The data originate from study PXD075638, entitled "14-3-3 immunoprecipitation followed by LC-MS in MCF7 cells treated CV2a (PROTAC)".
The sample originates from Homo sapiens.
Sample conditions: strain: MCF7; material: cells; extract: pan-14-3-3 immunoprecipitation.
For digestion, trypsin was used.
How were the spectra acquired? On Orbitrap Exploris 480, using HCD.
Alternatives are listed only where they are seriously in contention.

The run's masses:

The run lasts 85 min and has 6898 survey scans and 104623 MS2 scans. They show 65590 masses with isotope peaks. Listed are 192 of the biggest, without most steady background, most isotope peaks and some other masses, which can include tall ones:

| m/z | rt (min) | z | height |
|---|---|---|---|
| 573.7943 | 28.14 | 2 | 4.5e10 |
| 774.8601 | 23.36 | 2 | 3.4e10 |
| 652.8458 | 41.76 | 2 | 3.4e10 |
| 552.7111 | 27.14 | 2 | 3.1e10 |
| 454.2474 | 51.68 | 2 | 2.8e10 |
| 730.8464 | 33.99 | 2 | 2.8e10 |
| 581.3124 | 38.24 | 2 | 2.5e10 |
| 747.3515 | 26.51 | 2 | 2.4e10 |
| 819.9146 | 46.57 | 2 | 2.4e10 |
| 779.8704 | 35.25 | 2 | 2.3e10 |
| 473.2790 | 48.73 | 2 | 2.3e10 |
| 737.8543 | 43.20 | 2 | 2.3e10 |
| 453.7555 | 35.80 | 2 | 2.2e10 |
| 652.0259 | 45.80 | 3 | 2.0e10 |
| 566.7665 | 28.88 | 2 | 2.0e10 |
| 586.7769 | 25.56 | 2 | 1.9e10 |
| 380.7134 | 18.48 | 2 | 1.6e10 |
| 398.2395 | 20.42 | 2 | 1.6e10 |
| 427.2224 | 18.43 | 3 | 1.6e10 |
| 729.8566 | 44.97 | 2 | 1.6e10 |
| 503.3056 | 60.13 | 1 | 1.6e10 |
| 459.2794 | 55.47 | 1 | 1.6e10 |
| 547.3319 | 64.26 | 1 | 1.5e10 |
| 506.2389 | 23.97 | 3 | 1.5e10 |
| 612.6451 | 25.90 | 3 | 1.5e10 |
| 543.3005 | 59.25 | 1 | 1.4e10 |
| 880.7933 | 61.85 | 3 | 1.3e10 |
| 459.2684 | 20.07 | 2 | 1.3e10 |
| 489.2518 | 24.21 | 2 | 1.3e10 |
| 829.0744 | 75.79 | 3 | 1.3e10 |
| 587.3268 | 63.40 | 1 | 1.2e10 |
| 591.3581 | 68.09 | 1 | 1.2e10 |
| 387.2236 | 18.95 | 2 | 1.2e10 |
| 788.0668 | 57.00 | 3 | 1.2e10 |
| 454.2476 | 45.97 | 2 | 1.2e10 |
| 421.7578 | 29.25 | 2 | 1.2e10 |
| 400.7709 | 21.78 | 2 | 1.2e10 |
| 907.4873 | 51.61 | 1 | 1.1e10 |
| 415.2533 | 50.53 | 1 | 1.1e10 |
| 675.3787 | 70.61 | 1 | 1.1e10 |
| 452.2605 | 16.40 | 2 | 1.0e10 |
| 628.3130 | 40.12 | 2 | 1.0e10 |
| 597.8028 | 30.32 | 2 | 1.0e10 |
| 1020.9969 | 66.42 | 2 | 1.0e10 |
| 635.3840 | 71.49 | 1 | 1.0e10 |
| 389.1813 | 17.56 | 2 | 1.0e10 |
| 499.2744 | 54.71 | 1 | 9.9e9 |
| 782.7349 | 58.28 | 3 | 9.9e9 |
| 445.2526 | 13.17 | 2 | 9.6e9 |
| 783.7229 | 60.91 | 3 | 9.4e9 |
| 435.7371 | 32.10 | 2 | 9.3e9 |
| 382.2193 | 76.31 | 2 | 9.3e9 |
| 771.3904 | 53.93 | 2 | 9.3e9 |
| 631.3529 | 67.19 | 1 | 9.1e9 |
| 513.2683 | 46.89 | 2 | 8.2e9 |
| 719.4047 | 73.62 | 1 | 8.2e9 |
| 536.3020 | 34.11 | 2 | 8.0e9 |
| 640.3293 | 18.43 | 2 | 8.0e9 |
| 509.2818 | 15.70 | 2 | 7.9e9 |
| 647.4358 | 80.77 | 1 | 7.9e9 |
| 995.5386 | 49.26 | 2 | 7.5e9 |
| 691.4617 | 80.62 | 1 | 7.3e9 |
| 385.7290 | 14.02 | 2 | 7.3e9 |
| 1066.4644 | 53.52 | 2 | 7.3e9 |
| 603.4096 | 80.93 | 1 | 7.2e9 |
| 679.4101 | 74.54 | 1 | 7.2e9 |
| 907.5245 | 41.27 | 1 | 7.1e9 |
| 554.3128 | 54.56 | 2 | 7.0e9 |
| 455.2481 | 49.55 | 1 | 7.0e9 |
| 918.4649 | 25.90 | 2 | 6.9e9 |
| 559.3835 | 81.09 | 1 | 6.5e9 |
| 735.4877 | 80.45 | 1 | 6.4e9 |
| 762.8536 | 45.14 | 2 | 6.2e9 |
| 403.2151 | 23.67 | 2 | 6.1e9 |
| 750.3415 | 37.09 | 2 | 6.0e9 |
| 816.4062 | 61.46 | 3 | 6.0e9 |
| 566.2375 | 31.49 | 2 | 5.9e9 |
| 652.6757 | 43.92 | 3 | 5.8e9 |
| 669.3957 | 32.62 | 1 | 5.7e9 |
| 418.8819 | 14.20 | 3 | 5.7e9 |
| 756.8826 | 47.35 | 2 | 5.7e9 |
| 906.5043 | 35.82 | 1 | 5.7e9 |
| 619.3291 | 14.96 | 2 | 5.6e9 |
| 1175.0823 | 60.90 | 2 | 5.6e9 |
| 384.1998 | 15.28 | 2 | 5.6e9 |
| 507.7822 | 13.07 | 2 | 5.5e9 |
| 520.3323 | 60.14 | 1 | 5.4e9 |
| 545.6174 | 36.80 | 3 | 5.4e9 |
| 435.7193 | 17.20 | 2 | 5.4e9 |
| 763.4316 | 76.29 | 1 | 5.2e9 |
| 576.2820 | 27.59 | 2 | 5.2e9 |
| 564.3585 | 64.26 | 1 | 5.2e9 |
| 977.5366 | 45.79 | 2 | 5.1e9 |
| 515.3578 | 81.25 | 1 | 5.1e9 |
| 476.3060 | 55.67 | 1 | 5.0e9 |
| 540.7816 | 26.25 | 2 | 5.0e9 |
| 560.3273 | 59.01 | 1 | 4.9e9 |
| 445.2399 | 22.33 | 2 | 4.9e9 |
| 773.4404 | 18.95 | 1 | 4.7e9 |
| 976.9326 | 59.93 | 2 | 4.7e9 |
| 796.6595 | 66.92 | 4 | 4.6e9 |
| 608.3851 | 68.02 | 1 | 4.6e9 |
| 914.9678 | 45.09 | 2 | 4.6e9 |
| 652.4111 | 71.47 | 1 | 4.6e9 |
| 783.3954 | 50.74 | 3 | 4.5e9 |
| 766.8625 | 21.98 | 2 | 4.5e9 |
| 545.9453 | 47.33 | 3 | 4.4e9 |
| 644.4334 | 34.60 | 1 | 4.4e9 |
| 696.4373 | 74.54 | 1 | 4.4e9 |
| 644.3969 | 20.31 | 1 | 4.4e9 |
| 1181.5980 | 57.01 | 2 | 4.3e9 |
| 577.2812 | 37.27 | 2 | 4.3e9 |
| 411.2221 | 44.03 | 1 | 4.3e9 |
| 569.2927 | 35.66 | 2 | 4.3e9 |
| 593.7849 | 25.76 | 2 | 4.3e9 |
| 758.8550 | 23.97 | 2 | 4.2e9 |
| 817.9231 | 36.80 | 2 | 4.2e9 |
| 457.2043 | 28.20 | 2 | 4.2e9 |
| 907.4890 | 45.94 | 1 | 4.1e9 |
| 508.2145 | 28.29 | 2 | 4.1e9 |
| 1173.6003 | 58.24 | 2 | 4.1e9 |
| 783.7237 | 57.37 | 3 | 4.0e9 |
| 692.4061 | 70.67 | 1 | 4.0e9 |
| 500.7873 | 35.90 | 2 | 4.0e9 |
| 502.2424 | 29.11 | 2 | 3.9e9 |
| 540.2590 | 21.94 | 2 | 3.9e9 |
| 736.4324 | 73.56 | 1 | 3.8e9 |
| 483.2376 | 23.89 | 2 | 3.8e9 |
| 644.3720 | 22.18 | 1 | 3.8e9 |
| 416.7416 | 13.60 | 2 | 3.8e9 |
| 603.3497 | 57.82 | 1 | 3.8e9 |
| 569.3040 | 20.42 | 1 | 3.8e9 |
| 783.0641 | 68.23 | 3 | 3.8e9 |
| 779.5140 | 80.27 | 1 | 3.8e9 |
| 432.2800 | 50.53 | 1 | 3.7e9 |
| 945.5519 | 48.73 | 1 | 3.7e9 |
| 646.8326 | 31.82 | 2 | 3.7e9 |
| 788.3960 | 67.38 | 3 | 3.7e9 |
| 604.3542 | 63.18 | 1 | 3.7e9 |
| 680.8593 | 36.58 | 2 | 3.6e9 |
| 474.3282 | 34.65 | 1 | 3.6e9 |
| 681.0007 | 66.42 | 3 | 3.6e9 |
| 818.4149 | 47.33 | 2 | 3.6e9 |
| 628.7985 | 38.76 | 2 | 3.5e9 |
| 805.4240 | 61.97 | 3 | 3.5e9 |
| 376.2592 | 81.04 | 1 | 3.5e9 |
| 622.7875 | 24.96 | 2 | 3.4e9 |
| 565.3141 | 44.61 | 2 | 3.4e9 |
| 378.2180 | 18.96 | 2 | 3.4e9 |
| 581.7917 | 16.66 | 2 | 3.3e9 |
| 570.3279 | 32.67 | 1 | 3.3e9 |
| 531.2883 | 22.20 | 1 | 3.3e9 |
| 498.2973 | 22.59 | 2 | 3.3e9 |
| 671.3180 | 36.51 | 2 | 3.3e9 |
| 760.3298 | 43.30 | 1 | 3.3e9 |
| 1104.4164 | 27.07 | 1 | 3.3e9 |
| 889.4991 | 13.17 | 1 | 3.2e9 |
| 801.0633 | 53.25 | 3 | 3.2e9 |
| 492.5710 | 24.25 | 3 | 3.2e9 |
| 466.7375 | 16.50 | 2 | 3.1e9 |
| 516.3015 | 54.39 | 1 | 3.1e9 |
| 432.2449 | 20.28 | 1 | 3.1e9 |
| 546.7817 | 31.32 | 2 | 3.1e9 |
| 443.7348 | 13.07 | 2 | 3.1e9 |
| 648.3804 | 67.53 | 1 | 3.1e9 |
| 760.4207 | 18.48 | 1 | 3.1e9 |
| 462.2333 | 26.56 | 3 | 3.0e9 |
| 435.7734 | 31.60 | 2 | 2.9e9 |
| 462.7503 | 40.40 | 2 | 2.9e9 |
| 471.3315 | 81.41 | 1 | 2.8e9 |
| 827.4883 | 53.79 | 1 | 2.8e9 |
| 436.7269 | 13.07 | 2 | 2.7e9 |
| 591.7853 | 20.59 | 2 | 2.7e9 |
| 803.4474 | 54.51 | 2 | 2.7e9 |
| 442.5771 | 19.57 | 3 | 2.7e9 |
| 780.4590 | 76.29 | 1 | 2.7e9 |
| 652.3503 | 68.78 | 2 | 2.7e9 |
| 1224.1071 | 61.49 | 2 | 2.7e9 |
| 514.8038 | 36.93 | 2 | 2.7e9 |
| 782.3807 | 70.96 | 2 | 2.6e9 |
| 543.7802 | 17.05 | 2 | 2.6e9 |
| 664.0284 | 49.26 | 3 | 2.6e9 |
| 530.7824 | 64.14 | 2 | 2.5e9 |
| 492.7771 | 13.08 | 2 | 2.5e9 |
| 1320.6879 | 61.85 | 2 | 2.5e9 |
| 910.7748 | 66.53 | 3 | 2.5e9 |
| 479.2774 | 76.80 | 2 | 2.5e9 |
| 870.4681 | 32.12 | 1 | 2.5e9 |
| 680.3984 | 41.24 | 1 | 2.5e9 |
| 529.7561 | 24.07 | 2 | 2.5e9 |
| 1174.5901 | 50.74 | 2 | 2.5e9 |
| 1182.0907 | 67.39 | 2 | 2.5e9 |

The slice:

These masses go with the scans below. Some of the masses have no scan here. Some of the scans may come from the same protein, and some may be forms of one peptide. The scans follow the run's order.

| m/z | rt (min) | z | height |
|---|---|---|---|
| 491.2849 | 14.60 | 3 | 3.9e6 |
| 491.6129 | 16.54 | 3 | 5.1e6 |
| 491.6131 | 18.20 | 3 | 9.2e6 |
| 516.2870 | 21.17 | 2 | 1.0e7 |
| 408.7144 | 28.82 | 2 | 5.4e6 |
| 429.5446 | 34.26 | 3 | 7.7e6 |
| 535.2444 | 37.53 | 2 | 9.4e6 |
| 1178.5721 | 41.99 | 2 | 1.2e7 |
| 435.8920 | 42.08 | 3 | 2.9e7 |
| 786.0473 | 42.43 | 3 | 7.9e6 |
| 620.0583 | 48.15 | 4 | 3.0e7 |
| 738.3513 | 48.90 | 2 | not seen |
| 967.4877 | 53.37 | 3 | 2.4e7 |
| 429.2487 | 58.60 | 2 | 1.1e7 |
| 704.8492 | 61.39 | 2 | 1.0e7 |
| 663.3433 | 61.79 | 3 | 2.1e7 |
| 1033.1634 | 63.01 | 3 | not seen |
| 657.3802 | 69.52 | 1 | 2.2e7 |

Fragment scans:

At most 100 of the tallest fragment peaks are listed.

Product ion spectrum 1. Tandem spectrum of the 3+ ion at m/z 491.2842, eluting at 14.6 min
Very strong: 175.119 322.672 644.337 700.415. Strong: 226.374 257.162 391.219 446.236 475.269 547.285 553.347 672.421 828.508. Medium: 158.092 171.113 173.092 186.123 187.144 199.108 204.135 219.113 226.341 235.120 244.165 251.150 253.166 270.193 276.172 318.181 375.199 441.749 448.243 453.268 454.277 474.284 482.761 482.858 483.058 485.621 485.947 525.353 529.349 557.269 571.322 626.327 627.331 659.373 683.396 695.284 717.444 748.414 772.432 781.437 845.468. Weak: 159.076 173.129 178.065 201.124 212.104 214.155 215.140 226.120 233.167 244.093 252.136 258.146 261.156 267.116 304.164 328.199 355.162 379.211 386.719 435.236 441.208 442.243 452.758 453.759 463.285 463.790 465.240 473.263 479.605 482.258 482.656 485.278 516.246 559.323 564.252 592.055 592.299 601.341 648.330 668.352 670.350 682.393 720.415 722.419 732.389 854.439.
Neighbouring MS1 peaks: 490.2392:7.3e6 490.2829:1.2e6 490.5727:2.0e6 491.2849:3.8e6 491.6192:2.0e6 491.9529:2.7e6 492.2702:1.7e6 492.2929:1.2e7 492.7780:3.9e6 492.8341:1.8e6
Best hit: IRPSVFKPTAGNGK (99%)
Protein: NEDD4-binding protein 3 (N4BP3, O15049)
Ion assignments:
y2 +GK: 204.135
y3 +N: 318.181
y4 +G: 375.199
y5 +A: 446.236
y6 +T: 547.285
y7 +P: 644.337
y7 2+: 322.672
y8 +K: 772.432
y8 2+: 386.719
b2 +IR: 270.193
b4 +PS: 454.277
b5 +V: 553.347
b6 +F: 700.415
b7 +K: 828.508
b8 2+ +P: 463.285
y2-H2O: 186.123
y7-H2O: 626.327
b2-NH3: 253.166
b3-H2O 2+: 175.119
a5: 525.353
a6: 672.421
prec-H2O 3+: 485.278
internal PT-CO: 171.113
internal TA: 173.092
internal PT: 199.108
internal FK: 276.172
internal PTAGN: 441.208
internal PSVFK: 559.323
b8 2+ 13C: 463.790

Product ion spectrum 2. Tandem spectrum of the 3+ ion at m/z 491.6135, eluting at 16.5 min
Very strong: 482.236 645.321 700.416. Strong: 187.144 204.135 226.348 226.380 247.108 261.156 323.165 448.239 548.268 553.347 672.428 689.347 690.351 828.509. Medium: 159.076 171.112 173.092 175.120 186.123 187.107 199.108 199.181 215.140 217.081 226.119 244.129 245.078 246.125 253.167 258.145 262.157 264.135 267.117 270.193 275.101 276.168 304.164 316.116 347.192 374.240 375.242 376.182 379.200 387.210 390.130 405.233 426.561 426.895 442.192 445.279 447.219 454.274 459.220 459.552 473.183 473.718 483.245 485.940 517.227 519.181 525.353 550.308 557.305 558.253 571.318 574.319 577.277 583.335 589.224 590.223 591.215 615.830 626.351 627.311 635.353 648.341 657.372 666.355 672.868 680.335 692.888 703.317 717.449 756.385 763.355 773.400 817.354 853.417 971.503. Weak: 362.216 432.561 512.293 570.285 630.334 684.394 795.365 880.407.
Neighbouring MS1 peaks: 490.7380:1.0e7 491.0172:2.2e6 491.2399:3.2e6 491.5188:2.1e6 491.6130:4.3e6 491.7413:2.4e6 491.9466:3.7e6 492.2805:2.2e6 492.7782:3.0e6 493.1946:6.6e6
Against scan 1, the neutral mass is about 0.99 Da heavier. Shared peaks include scan 1's b2, b4, b5, b6, b7 and y2. Shifted by that mass, divided by the ion's charge: scan 1's y4 to 376.182, y5 to 447.219, y6 to 548.268, y7 to 645.321, y7 2+ to 323.165.
Best hit: IRPSVFKPTAGN(deam)GK (99%)
Protein: NEDD4-binding protein 3 (N4BP3, O15049)
Ion assignments:
y2 +GK: 204.135
y4 +GN(deam): 376.182
y5 +A: 447.219
y6 +T: 548.268
y7 +P: 645.321
y7 2+: 323.165
y8 2+ +K: 387.210
b2 +IR: 270.193
b4 +PS: 454.274
b5 +V: 553.347
b6 +F: 700.416
b7 +K: 828.509
b12 2+: 635.353
y2-H2O: 186.123
y2-NH3: 187.107
y7-H2O: 627.311
y8-NH3: 756.385
b2-NH3: 253.167
b3-H2O 2+: 175.120
b12-H2O 2+: 626.351
a5: 525.353
prec-NH3 3+: 485.940
internal VFK: 375.242
internal PTAGN(deam): 442.192

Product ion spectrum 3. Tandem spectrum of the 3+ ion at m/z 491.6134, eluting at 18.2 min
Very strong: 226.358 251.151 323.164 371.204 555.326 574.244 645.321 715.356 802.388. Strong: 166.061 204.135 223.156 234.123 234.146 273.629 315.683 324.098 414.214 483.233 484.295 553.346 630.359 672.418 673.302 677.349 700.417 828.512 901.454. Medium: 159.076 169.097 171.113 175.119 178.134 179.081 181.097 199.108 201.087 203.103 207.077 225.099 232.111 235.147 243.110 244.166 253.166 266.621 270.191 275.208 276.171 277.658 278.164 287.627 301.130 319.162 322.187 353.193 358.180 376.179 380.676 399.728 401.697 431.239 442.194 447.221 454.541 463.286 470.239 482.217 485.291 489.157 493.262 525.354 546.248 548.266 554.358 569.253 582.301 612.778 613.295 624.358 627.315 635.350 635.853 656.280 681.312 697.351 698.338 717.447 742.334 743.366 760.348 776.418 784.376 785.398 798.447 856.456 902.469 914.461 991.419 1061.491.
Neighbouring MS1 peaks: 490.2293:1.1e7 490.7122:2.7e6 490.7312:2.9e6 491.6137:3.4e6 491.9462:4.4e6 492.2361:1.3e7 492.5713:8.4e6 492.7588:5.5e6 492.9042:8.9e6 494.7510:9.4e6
The same precursor as scan 2, but 2 min later. Shared peaks include scan 2's b7, b12 2+, y2, y4, y5, y6, y7 and y7 2+.
Best hit: IRPSVFKPTAGN(deam)GK (99%)
Protein: NEDD4-binding protein 3 (N4BP3, O15049)
Ion assignments:
y2 +GK: 204.135
y3 +N(deam): 319.162
y4 +G: 376.179
y5 +A: 447.221
y6 +T: 548.266
y7 +P: 645.321
y7 2+: 323.164
b2 +IR: 270.191
b5 +PSV: 553.346
b6 +F: 700.417
b7 +K: 828.512
b8 2+ +P: 463.286
b12 2+: 635.350
y7-H2O: 627.315
y9-H2O: 902.469
b2-NH3: 253.166
b3-H2O 2+: 175.119
a5: 525.354
a6: 672.418
internal PTAGN(deam): 442.194
b12 2+ 13C: 635.853

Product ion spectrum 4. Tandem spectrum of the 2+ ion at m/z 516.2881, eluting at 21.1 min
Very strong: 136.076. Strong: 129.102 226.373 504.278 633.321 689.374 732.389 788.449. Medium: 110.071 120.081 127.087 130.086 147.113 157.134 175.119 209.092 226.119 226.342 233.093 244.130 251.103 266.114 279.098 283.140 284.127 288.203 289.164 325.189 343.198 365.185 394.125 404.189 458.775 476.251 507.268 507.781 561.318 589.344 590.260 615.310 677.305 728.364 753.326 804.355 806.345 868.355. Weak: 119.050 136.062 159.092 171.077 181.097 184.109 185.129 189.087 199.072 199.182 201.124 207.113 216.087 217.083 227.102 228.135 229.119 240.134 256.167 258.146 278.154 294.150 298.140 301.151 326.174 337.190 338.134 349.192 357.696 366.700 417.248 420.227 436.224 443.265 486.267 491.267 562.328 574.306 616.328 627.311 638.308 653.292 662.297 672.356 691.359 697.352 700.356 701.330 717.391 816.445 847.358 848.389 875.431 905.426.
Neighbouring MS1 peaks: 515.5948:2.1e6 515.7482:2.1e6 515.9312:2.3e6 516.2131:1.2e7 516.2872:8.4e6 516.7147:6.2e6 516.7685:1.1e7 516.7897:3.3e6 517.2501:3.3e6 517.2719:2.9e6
Best hit: DKVQC(cam)ILR (99%)
Protein: GTPase-activating protein and VPS9 domain-containing protein 1 (GAPVD1, Q14C86)
Ion assignments:
y1 +R: 175.119
y2 +L: 288.203
y4 +C(cam)I: 561.318
y5 +Q: 689.374
y6 +V: 788.449
y7 2+ +K: 458.775
b2 +DK: 244.130
b3 +V: 343.198
y5-NH3: 672.356
b2-H2O: 226.119
b2-NH3: 227.102
b3-H2O: 325.189
b3-NH3: 326.174
b7-H2O 2+: 420.227

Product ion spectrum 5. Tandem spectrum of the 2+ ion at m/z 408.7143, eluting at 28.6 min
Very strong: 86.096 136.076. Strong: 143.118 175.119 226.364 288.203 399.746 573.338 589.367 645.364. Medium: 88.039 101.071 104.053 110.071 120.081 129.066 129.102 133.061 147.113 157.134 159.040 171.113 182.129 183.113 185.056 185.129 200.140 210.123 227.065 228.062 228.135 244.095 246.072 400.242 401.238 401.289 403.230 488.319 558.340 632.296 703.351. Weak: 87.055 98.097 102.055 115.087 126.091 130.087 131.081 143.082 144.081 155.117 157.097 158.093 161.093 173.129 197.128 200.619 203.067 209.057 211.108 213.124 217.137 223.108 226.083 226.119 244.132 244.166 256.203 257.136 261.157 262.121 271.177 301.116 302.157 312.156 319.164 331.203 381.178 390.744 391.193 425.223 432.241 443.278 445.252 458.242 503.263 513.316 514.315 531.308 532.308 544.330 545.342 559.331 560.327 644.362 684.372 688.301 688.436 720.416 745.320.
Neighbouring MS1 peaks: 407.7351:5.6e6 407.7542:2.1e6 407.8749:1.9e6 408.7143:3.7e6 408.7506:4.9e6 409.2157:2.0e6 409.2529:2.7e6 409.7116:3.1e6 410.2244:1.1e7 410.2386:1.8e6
Best hit: QDGDILR (35%)
Protein: GTPase-activating protein and VPS9 domain-containing protein 1 (GAPVD1, Q14C86) (or a close relative), if the peptide is right
Ion assignments:
y1 +R: 175.119
y2 +L: 288.203
y3 +I: 401.289
y5 +GD: 573.338
b2 +QD: 244.095
b3 +G: 301.116
y1-NH3: 158.093
y2-NH3: 271.177
b2-H2O: 226.083
b2-NH3: 227.065
a1: 101.071
immonium L/I: 86.096
immonium D: 88.039

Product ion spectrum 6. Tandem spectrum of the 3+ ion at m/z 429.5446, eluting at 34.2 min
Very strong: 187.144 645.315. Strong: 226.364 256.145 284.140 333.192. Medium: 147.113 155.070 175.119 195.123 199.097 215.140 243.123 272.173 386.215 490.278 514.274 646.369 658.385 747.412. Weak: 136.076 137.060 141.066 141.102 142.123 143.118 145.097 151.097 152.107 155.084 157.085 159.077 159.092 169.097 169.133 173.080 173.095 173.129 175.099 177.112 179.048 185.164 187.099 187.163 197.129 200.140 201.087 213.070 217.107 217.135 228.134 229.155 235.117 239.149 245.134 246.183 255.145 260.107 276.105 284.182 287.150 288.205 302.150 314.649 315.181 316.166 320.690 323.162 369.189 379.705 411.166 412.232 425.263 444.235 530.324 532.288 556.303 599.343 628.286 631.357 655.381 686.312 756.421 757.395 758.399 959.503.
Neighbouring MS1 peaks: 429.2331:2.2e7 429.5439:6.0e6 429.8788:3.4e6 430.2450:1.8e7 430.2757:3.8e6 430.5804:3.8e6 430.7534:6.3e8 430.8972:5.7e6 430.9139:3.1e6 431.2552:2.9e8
Best hit: C(cam)PAAMTVMHLR (90%)
Protein: Polycomb complex protein BMI-1 (BMI1, P35226)
Ion assignments:
y1 +R: 175.119
y2 +L: 288.205
y3 +H: 425.263
y4 +M: 556.303
y6 +TV: 756.421
y7 2+ +M: 444.235

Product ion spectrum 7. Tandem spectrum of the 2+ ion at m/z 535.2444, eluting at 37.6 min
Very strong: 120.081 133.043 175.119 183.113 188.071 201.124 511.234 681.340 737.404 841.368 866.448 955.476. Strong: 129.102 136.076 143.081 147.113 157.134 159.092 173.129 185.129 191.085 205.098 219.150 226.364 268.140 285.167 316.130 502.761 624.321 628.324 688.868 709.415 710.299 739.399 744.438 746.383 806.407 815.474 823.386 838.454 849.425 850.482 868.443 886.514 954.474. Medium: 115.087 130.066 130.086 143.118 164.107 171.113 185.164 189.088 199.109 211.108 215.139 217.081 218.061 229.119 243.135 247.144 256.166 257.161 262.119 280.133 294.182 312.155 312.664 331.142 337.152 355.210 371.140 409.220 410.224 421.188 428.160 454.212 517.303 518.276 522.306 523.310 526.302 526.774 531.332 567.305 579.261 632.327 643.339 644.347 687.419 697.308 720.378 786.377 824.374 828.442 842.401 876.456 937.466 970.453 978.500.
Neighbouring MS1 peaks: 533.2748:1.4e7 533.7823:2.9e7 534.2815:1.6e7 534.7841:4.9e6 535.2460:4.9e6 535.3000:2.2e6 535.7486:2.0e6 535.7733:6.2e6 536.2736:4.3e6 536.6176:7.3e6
Best hit: EVC(cam)GLGC(cam)FK (99%)
Protein: Uncharacterized protein KIAA0930 (KIAA0930, Q6ICG6)
Ion assignments:
y1 +K: 147.113
y2 +F: 294.182
y3 +C(cam): 454.212
y4 +G: 511.234
y5 +L: 624.321
y5 2+: 312.664
y6 +G: 681.340
y7 +C(cam): 841.368
y7 2+: 421.188
b2 +EV: 229.119
y1-H2O: 129.102
y1-NH3: 130.086
b2-H2O: 211.108
b3-H2O: 371.140
b4-H2O: 428.160
a2: 201.124
internal C(cam)GL: 331.142
immonium F: 120.081
immonium C(cam): 133.043

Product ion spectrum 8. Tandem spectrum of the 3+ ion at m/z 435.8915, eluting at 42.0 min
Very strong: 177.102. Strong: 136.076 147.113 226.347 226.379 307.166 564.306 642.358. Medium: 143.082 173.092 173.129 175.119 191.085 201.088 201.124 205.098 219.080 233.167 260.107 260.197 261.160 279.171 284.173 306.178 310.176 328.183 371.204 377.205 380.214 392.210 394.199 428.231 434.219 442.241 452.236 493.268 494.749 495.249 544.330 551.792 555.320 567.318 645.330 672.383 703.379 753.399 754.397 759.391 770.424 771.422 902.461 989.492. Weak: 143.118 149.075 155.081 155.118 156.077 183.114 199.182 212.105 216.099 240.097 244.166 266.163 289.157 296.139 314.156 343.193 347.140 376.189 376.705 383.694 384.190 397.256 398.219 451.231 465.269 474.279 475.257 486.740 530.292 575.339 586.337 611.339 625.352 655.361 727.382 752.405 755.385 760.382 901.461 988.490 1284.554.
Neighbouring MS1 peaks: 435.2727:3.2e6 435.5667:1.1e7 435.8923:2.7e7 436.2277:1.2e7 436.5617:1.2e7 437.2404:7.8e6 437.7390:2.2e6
Best hit: GFLSMQSLASHK (99%)
Protein: NEDD4-binding protein 3 (N4BP3, O15049)
Ion assignments:
y1 +K: 147.113
y2 +H: 284.173
y3 +S: 371.204
y4 +A: 442.241
y5 +L: 555.320
y6 +S: 642.358
y7 +Q: 770.424
y8 +M: 901.461
y8 2+: 451.231
y9 +S: 988.490
y9 2+: 494.749
b2 +GF: 205.098
y2-H2O: 266.163
y7-H2O: 752.405
y7-H2O 2+: 376.705
a2: 177.102
internal SMQ: 347.140

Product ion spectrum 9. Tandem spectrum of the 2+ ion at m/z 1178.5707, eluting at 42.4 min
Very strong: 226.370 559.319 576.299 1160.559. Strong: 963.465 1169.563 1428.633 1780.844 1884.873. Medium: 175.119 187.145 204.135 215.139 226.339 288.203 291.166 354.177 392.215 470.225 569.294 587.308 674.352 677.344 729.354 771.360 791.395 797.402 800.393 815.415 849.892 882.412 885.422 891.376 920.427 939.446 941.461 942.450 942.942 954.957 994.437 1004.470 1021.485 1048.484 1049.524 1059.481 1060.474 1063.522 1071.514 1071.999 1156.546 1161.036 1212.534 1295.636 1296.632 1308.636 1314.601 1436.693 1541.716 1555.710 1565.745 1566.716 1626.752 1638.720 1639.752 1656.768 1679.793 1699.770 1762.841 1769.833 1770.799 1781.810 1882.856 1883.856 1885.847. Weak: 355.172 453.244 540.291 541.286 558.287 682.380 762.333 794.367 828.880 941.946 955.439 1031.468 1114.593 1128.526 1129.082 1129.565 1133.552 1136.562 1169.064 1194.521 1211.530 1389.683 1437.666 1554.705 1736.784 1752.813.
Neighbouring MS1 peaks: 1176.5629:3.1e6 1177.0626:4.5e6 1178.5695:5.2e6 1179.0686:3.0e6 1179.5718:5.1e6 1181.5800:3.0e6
Best hit: TLTDGVLDINHEQENTPSTSGK (99%)
Protein: Liprin-alpha-1 (PPFIA1, Q13136)
Ion assignments:
y2 +GK: 204.135
y3 +S: 291.166
y4 +T: 392.215
y6 +PS: 576.299
y7 +T: 677.344
y8 +N: 791.395
y9 +E: 920.427
y10 +Q: 1048.484
y12 +HE: 1314.601
y13 +N: 1428.633
y14 +I: 1541.716
y14 2+: 771.360
y15 +D: 1656.768
y15 2+: 828.880
y16 +L: 1769.833
y16 2+: 885.422
y18 2+ +GV: 963.465
y20 2+ +TD: 1071.514
b2 +TL: 215.139
b6: 587.308
b8 +LD: 815.415
b12: 1308.636
b13 +Q: 1436.693
b14 +E: 1565.745
b15 +N: 1679.793
b16 +T: 1780.844
b17 2+ +P: 939.446
y6-H2O: 558.287
y10-NH3: 1031.468
y15-H2O: 1638.720
y15-NH3: 1639.752
y16-NH3: 1752.813
y18-NH3 2+: 954.957
b5-H2O: 470.225
b6-H2O: 569.294
b7-H2O: 682.380
b8-H2O: 797.402
b16-H2O: 1762.841
b16-NH3 2+: 882.412
a2: 187.145
prec-H2O 2+: 1169.563

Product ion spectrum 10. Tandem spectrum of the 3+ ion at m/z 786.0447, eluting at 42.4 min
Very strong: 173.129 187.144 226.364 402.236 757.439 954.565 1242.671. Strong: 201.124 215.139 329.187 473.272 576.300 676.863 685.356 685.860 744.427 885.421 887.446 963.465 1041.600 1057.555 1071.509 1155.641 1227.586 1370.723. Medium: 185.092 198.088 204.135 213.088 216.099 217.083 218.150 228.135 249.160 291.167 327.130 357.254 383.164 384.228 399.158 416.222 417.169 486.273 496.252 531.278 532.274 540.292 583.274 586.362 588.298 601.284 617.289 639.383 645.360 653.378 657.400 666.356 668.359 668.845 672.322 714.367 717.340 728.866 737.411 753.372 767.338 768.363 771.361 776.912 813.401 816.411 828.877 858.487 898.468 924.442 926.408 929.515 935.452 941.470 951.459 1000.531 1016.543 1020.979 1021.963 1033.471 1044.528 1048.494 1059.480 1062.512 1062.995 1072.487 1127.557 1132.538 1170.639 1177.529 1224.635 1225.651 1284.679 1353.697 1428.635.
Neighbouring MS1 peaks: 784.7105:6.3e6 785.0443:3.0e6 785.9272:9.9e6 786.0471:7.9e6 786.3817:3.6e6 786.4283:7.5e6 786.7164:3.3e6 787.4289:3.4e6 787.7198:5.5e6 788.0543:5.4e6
The same neutral mass as scan 9, at another charge and at about the same time. Recurring here: scan 9's y6, y10, y13, y14 2+, y15 2+, y16 2+, y18 2+ and y20 2+.
Best hit: TLTDGVLDINHEQENTPSTSGK (99%)
Protein: Liprin-alpha-1 (PPFIA1, Q13136)
Ion assignments:
y2 +GK: 204.135
y3 +S: 291.167
y6 +PST: 576.300
y10: 1048.494
y11 +E: 1177.529
y13 +NH: 1428.635
y14 2+ +I: 771.361
y15 2+ +D: 828.877
y16 2+ +L: 885.421
y18 2+ +GV: 963.465
y19 2+ +D: 1020.979
y20 2+ +T: 1071.509
b2 +TL: 215.139
y20-NH3 2+: 1062.995
a2: 187.144
Looks chimeric with: GAGTGGLGLAVEGPSEAK/2 at m/z 785.91, with y2 218.150, y5 531.278, y6 588.298, y7 717.340, y8 816.411, y9 887.446, y10 1000.531, y11 1057.555, y12 1170.639, y14 1284.679

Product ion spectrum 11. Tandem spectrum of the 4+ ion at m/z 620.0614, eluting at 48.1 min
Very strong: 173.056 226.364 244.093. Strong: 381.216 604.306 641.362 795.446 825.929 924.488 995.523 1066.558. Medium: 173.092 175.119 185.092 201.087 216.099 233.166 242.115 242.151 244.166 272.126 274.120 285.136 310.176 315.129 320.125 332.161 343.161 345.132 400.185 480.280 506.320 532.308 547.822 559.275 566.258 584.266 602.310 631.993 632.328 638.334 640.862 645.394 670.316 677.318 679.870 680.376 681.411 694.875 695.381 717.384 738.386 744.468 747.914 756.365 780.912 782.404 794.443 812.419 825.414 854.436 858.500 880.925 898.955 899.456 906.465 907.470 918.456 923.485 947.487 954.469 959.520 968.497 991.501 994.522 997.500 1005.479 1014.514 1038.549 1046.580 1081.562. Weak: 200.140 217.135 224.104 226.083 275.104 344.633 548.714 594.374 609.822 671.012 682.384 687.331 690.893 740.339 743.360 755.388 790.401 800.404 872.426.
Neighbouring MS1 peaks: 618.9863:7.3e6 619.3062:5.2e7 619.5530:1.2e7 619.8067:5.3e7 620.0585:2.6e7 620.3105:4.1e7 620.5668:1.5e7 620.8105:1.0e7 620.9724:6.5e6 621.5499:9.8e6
Best hit: SPGTGPSPFSSSLGHLNHLGGSLDR (99%)
Protein: NEDD4-binding protein 3 (N4BP3, O15049)
Ion assignments:
y1 +R: 175.119
y6: 604.306
y7 +L: 717.384
y8 +H: 854.436
y9 +N: 968.497
y10 +L: 1081.562
y11 2+ +H: 609.822
y12 2+ +G: 638.334
y13 2+ +L: 694.875
y14 2+ +S: 738.386
y16 2+ +SS: 825.414
y17 2+ +F: 898.955
y18 2+ +P: 947.487
y18 3+: 631.993
b2 +SP: 185.092
b3 +G: 242.115
b4 +T: 343.161
b5 +G: 400.185
b7 +PS: 584.266
b18 2+: 880.925
b3-H2O: 224.104
b7-H2O: 566.258
y18 3+ 13C: 632.328
y17 2+ 13C: 899.456

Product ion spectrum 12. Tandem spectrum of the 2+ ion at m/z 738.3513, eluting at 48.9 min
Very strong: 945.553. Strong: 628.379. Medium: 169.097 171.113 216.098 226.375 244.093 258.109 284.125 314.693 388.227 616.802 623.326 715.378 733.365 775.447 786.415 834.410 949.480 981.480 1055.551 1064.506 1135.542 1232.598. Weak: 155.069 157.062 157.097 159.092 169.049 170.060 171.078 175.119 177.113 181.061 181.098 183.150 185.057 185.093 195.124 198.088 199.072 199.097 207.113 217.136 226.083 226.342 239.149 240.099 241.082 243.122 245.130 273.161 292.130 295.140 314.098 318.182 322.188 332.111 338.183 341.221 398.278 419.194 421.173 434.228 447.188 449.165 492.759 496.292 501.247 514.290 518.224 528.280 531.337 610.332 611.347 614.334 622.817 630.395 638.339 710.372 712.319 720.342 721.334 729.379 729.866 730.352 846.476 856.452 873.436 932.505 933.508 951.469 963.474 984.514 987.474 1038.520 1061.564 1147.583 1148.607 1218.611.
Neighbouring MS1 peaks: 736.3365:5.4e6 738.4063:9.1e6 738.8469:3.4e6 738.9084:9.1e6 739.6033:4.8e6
Best hit: NEPADYATLYYR (90%)
Protein: NEDD4-binding protein 3 (N4BP3, O15049)
Ion assignments:
y1 +R: 175.119
y2 +Y: 338.183
y3 +Y: 501.247
y4 +L: 614.334
y5 +T: 715.378
y6 +A: 786.415
y7 +Y: 949.480
y8 +D: 1064.506
y9 +A: 1135.542
y10 +P: 1232.598
y10 2+: 616.802
b2 +NE: 244.093
b2-H2O: 226.083
a2: 216.098
internal PAD: 284.125
internal ADYA: 421.173
internal PADY: 447.188
internal PADYA: 518.224

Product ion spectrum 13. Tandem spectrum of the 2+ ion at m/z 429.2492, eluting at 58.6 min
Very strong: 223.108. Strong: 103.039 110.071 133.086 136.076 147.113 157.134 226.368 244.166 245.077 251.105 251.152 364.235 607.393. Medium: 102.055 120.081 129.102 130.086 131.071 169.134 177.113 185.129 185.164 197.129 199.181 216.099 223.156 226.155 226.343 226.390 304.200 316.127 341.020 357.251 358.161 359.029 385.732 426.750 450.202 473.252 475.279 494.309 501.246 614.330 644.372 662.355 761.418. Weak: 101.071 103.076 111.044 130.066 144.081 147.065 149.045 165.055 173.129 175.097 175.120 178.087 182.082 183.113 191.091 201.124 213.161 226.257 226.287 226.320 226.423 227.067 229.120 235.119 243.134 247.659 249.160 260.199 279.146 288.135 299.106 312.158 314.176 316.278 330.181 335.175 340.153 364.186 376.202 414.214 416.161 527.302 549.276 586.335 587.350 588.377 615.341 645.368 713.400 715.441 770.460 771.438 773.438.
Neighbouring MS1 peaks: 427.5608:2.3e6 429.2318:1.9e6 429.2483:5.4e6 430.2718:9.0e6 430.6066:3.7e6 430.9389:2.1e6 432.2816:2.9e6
Best hit: SYLHLPK (99%)
Protein: NEDD4-binding protein 3 (N4BP3, O15049)
Ion assignments:
y1 +K: 147.113
y2 +P: 244.166
y3 +L: 357.251
y4 +H: 494.309
y4 2+: 247.659
y5 +L: 607.393
y5 2+: 304.200
y6 +Y: 770.460
y6 2+: 385.732
b2 +SY: 251.105
b3 +L: 364.186
b4 +H: 501.246
b5 +L: 614.330
y1-H2O: 129.102
y1-NH3: 130.086
y2-H2O: 226.155
a2: 223.108
a4: 473.252
a5: 586.335
internal LHL: 364.235
internal YLH: 414.214
internal YLHL: 527.302
immonium H: 110.071
immonium Y: 136.076

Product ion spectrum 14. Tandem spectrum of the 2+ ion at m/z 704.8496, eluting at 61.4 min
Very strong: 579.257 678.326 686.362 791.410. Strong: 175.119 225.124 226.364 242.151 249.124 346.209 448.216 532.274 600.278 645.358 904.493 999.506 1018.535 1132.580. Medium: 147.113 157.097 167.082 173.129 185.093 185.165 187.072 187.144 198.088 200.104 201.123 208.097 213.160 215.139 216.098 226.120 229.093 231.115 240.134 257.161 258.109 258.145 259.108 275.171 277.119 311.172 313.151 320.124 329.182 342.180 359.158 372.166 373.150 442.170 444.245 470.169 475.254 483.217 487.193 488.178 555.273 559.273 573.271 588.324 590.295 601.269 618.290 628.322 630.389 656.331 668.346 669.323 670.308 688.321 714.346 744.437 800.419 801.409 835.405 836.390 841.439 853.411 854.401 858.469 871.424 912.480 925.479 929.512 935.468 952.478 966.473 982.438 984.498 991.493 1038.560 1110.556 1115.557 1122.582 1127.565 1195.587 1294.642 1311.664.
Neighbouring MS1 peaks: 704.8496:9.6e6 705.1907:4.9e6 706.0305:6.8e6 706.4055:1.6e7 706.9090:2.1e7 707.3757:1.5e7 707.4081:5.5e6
Best hit: EFNNLLVMGTDR (99%)
Protein: Liprin-alpha-1 (PPFIA1, Q13136)
Ion assignments:
y1 +R: 175.119
y4 +GTD: 448.216
y5 +M: 579.257
y6 +V: 678.326
y7 +L: 791.410
y8 +L: 904.493
y9 +N: 1018.535
y10 +N: 1132.580
b2 +EF: 277.119
b5 +NNL: 618.290
y10-NH3: 1115.557
b2-H2O: 259.108
b3-H2O: 373.150
b4-H2O: 487.193
b4-NH3: 488.178
b5-H2O: 600.278
b5-NH3: 601.269
b6-NH3: 714.346
a2: 249.124
a5: 590.295
internal NNL: 342.180

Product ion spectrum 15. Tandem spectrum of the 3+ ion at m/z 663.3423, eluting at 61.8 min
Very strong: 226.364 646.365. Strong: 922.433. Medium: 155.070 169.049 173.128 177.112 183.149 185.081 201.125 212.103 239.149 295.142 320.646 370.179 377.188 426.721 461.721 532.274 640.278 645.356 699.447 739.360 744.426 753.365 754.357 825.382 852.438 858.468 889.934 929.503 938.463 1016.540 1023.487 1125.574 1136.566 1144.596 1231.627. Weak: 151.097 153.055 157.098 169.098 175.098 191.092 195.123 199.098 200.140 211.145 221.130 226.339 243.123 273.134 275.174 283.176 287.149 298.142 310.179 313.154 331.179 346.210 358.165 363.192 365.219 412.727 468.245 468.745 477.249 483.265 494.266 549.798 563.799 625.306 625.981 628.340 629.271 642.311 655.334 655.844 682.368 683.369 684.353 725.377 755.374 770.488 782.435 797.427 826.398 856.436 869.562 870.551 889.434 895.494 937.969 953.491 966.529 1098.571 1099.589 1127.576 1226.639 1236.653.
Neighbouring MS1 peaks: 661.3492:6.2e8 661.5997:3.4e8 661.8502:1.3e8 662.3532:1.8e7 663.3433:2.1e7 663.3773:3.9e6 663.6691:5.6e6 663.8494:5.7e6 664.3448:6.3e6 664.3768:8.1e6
Best hit: LPNFGSHVLTPAEMEAFK (90%)
Protein: GTPase-activating protein and VPS9 domain-containing protein 1 (GAPVD1, Q14C86)
Ion assignments:
y3 +AFK: 365.219
y4 +E: 494.266
y5 +M: 625.306
y5 2+: 313.154
y6 +E: 754.357
y7 +A: 825.382
y8 +P: 922.433
y8 2+: 461.721
y9 +T: 1023.487
y10 +L: 1136.566
y16 2+: 889.434
y17 2+ +P: 937.969
b2 +LP: 211.145
b7: 753.365
b7 2+: 377.188
b8 +V: 852.438
b8 2+: 426.721
b9 2+ +L: 483.265
b14-NH3 2+: 739.360
a2: 183.149
a7: 725.377
internal PAE: 298.142
y16 2+ 13C: 889.934
y17 2+ 13C: 938.463

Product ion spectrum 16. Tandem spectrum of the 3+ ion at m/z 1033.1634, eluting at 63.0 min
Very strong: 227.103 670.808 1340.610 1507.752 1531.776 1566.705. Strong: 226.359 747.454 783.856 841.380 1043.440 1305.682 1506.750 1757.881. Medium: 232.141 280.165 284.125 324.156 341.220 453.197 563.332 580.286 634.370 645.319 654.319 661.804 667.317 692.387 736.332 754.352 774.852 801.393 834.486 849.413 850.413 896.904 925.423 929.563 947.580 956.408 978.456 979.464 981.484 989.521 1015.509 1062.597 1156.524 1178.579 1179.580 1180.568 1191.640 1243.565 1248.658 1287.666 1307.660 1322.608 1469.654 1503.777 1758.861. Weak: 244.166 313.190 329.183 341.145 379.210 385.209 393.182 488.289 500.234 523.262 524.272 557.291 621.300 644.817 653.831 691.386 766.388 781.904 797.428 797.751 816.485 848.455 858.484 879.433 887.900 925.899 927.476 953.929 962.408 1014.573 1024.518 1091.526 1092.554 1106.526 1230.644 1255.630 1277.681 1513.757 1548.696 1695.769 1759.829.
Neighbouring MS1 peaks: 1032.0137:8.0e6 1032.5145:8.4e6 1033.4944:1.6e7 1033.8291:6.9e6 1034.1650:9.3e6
Best hit: AQLLHALSLDEGGPEPEPSLSDSSSGGSFGR (99%)
Protein: NEDD4-binding protein 3 (N4BP3, O15049)
Ion assignments:
y2 +GR: 232.141
y3 +F: 379.210
y5 +GS: 523.262
y6 +G: 580.286
y7 +S: 667.317
y8 +S: 754.352
y9 +S: 841.380
y10 +D: 956.408
y11 +S: 1043.440
y12 +L: 1156.524
y13 +S: 1243.565
y14 +P: 1340.610
y14 2+: 670.808
y15 +E: 1469.654
y16 +P: 1566.705
y16 2+: 783.856
y18 2+ +PE: 896.904
y19 2+ +G: 925.423
y20 2+ +G: 953.929
b3 +AQL: 313.190
b5 +LH: 563.332
b6 +A: 634.370
b7 +L: 747.454
b8 +S: 834.486
b10 +LD: 1062.597
b11 +E: 1191.640
b12 +G: 1248.658
b13 +G: 1305.682
b15 +PE: 1531.776
b15 2+: 766.388
b17 +PE: 1757.881
b17 2+: 879.433
y8-H2O: 736.332
y14-H2O: 1322.608
y14-H2O 2+: 661.804
y16-H2O: 1548.696
y16-H2O 2+: 774.852
y18-H2O 2+: 887.900
b9-H2O: 929.563
b12-H2O: 1230.644
b13-H2O: 1287.666
b15-H2O: 1513.757
a13: 1277.681
a15: 1503.777
internal PE: 227.103
internal GPE: 284.125
internal PEP: 324.156
internal EGGP: 341.145
internal PSLS: 385.209
internal PEPE: 453.197
internal PSLSD: 500.234
internal PEPSL: 524.272

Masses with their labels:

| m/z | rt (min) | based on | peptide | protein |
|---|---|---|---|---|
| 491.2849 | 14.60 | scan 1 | IRPSVFKPTAGNGK | N4BP3 |
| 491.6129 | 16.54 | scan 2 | IRPSVFKPTAGN(deam)GK | N4BP3 |
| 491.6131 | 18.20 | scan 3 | IRPSVFKPTAGN(deam)GK | N4BP3 |
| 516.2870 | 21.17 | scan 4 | DKVQC(cam)ILR | GAPVD1 |
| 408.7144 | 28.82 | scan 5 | QDGDILR (only a guess) | GAPVD1 (or a close relative), if the peptide is right |
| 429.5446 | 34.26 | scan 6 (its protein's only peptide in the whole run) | C(cam)PAAMTVMHLR | BMI1 (rests on one peptide) |
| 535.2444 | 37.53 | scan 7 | EVC(cam)GLGC(cam)FK | KIAA0930 |
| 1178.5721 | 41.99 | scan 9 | TLTDGVLDINHEQENTPSTSGK | PPFIA1 |
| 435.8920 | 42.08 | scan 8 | GFLSMQSLASHK | N4BP3 |
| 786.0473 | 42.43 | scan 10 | TLTDGVLDINHEQENTPSTSGK | PPFIA1 |
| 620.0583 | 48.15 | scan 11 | SPGTGPSPFSSSLGHLNHLGGSLDR | N4BP3 |
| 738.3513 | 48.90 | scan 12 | NEPADYATLYYR | N4BP3 |
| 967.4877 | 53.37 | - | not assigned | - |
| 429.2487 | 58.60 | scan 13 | SYLHLPK | N4BP3 |
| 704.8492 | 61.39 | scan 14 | EFNNLLVMGTDR | PPFIA1 |
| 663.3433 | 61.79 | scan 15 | LPNFGSHVLTPAEMEAFK | GAPVD1 |
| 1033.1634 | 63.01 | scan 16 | AQLLHALSLDEGGPEPEPSLSDSSSGGSFGR | N4BP3 |
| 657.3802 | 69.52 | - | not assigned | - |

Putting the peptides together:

- Scans 1, 2, 3, 8, 11, 12, 13 and 16: 6 peptides of NEDD4-binding protein 3 (N4BP3, O15049). These scans cover residues 57-63, 78-89, 113-138 and 169-224 of its 544 residues.
- Scans 4 and 15: 2 peptides of GTPase-activating protein and VPS9 domain-containing protein 1 (GAPVD1, Q14C86). These scans cover residues 871-888 and 1392-1399 of its 1478 residues. Scan 5 may belong here too.
- Scans 9, 10 and 14: 2 peptides of Liprin-alpha-1 (PPFIA1, Q13136). These scans cover residues 215-236 and 1113-1124 of its 1202 residues.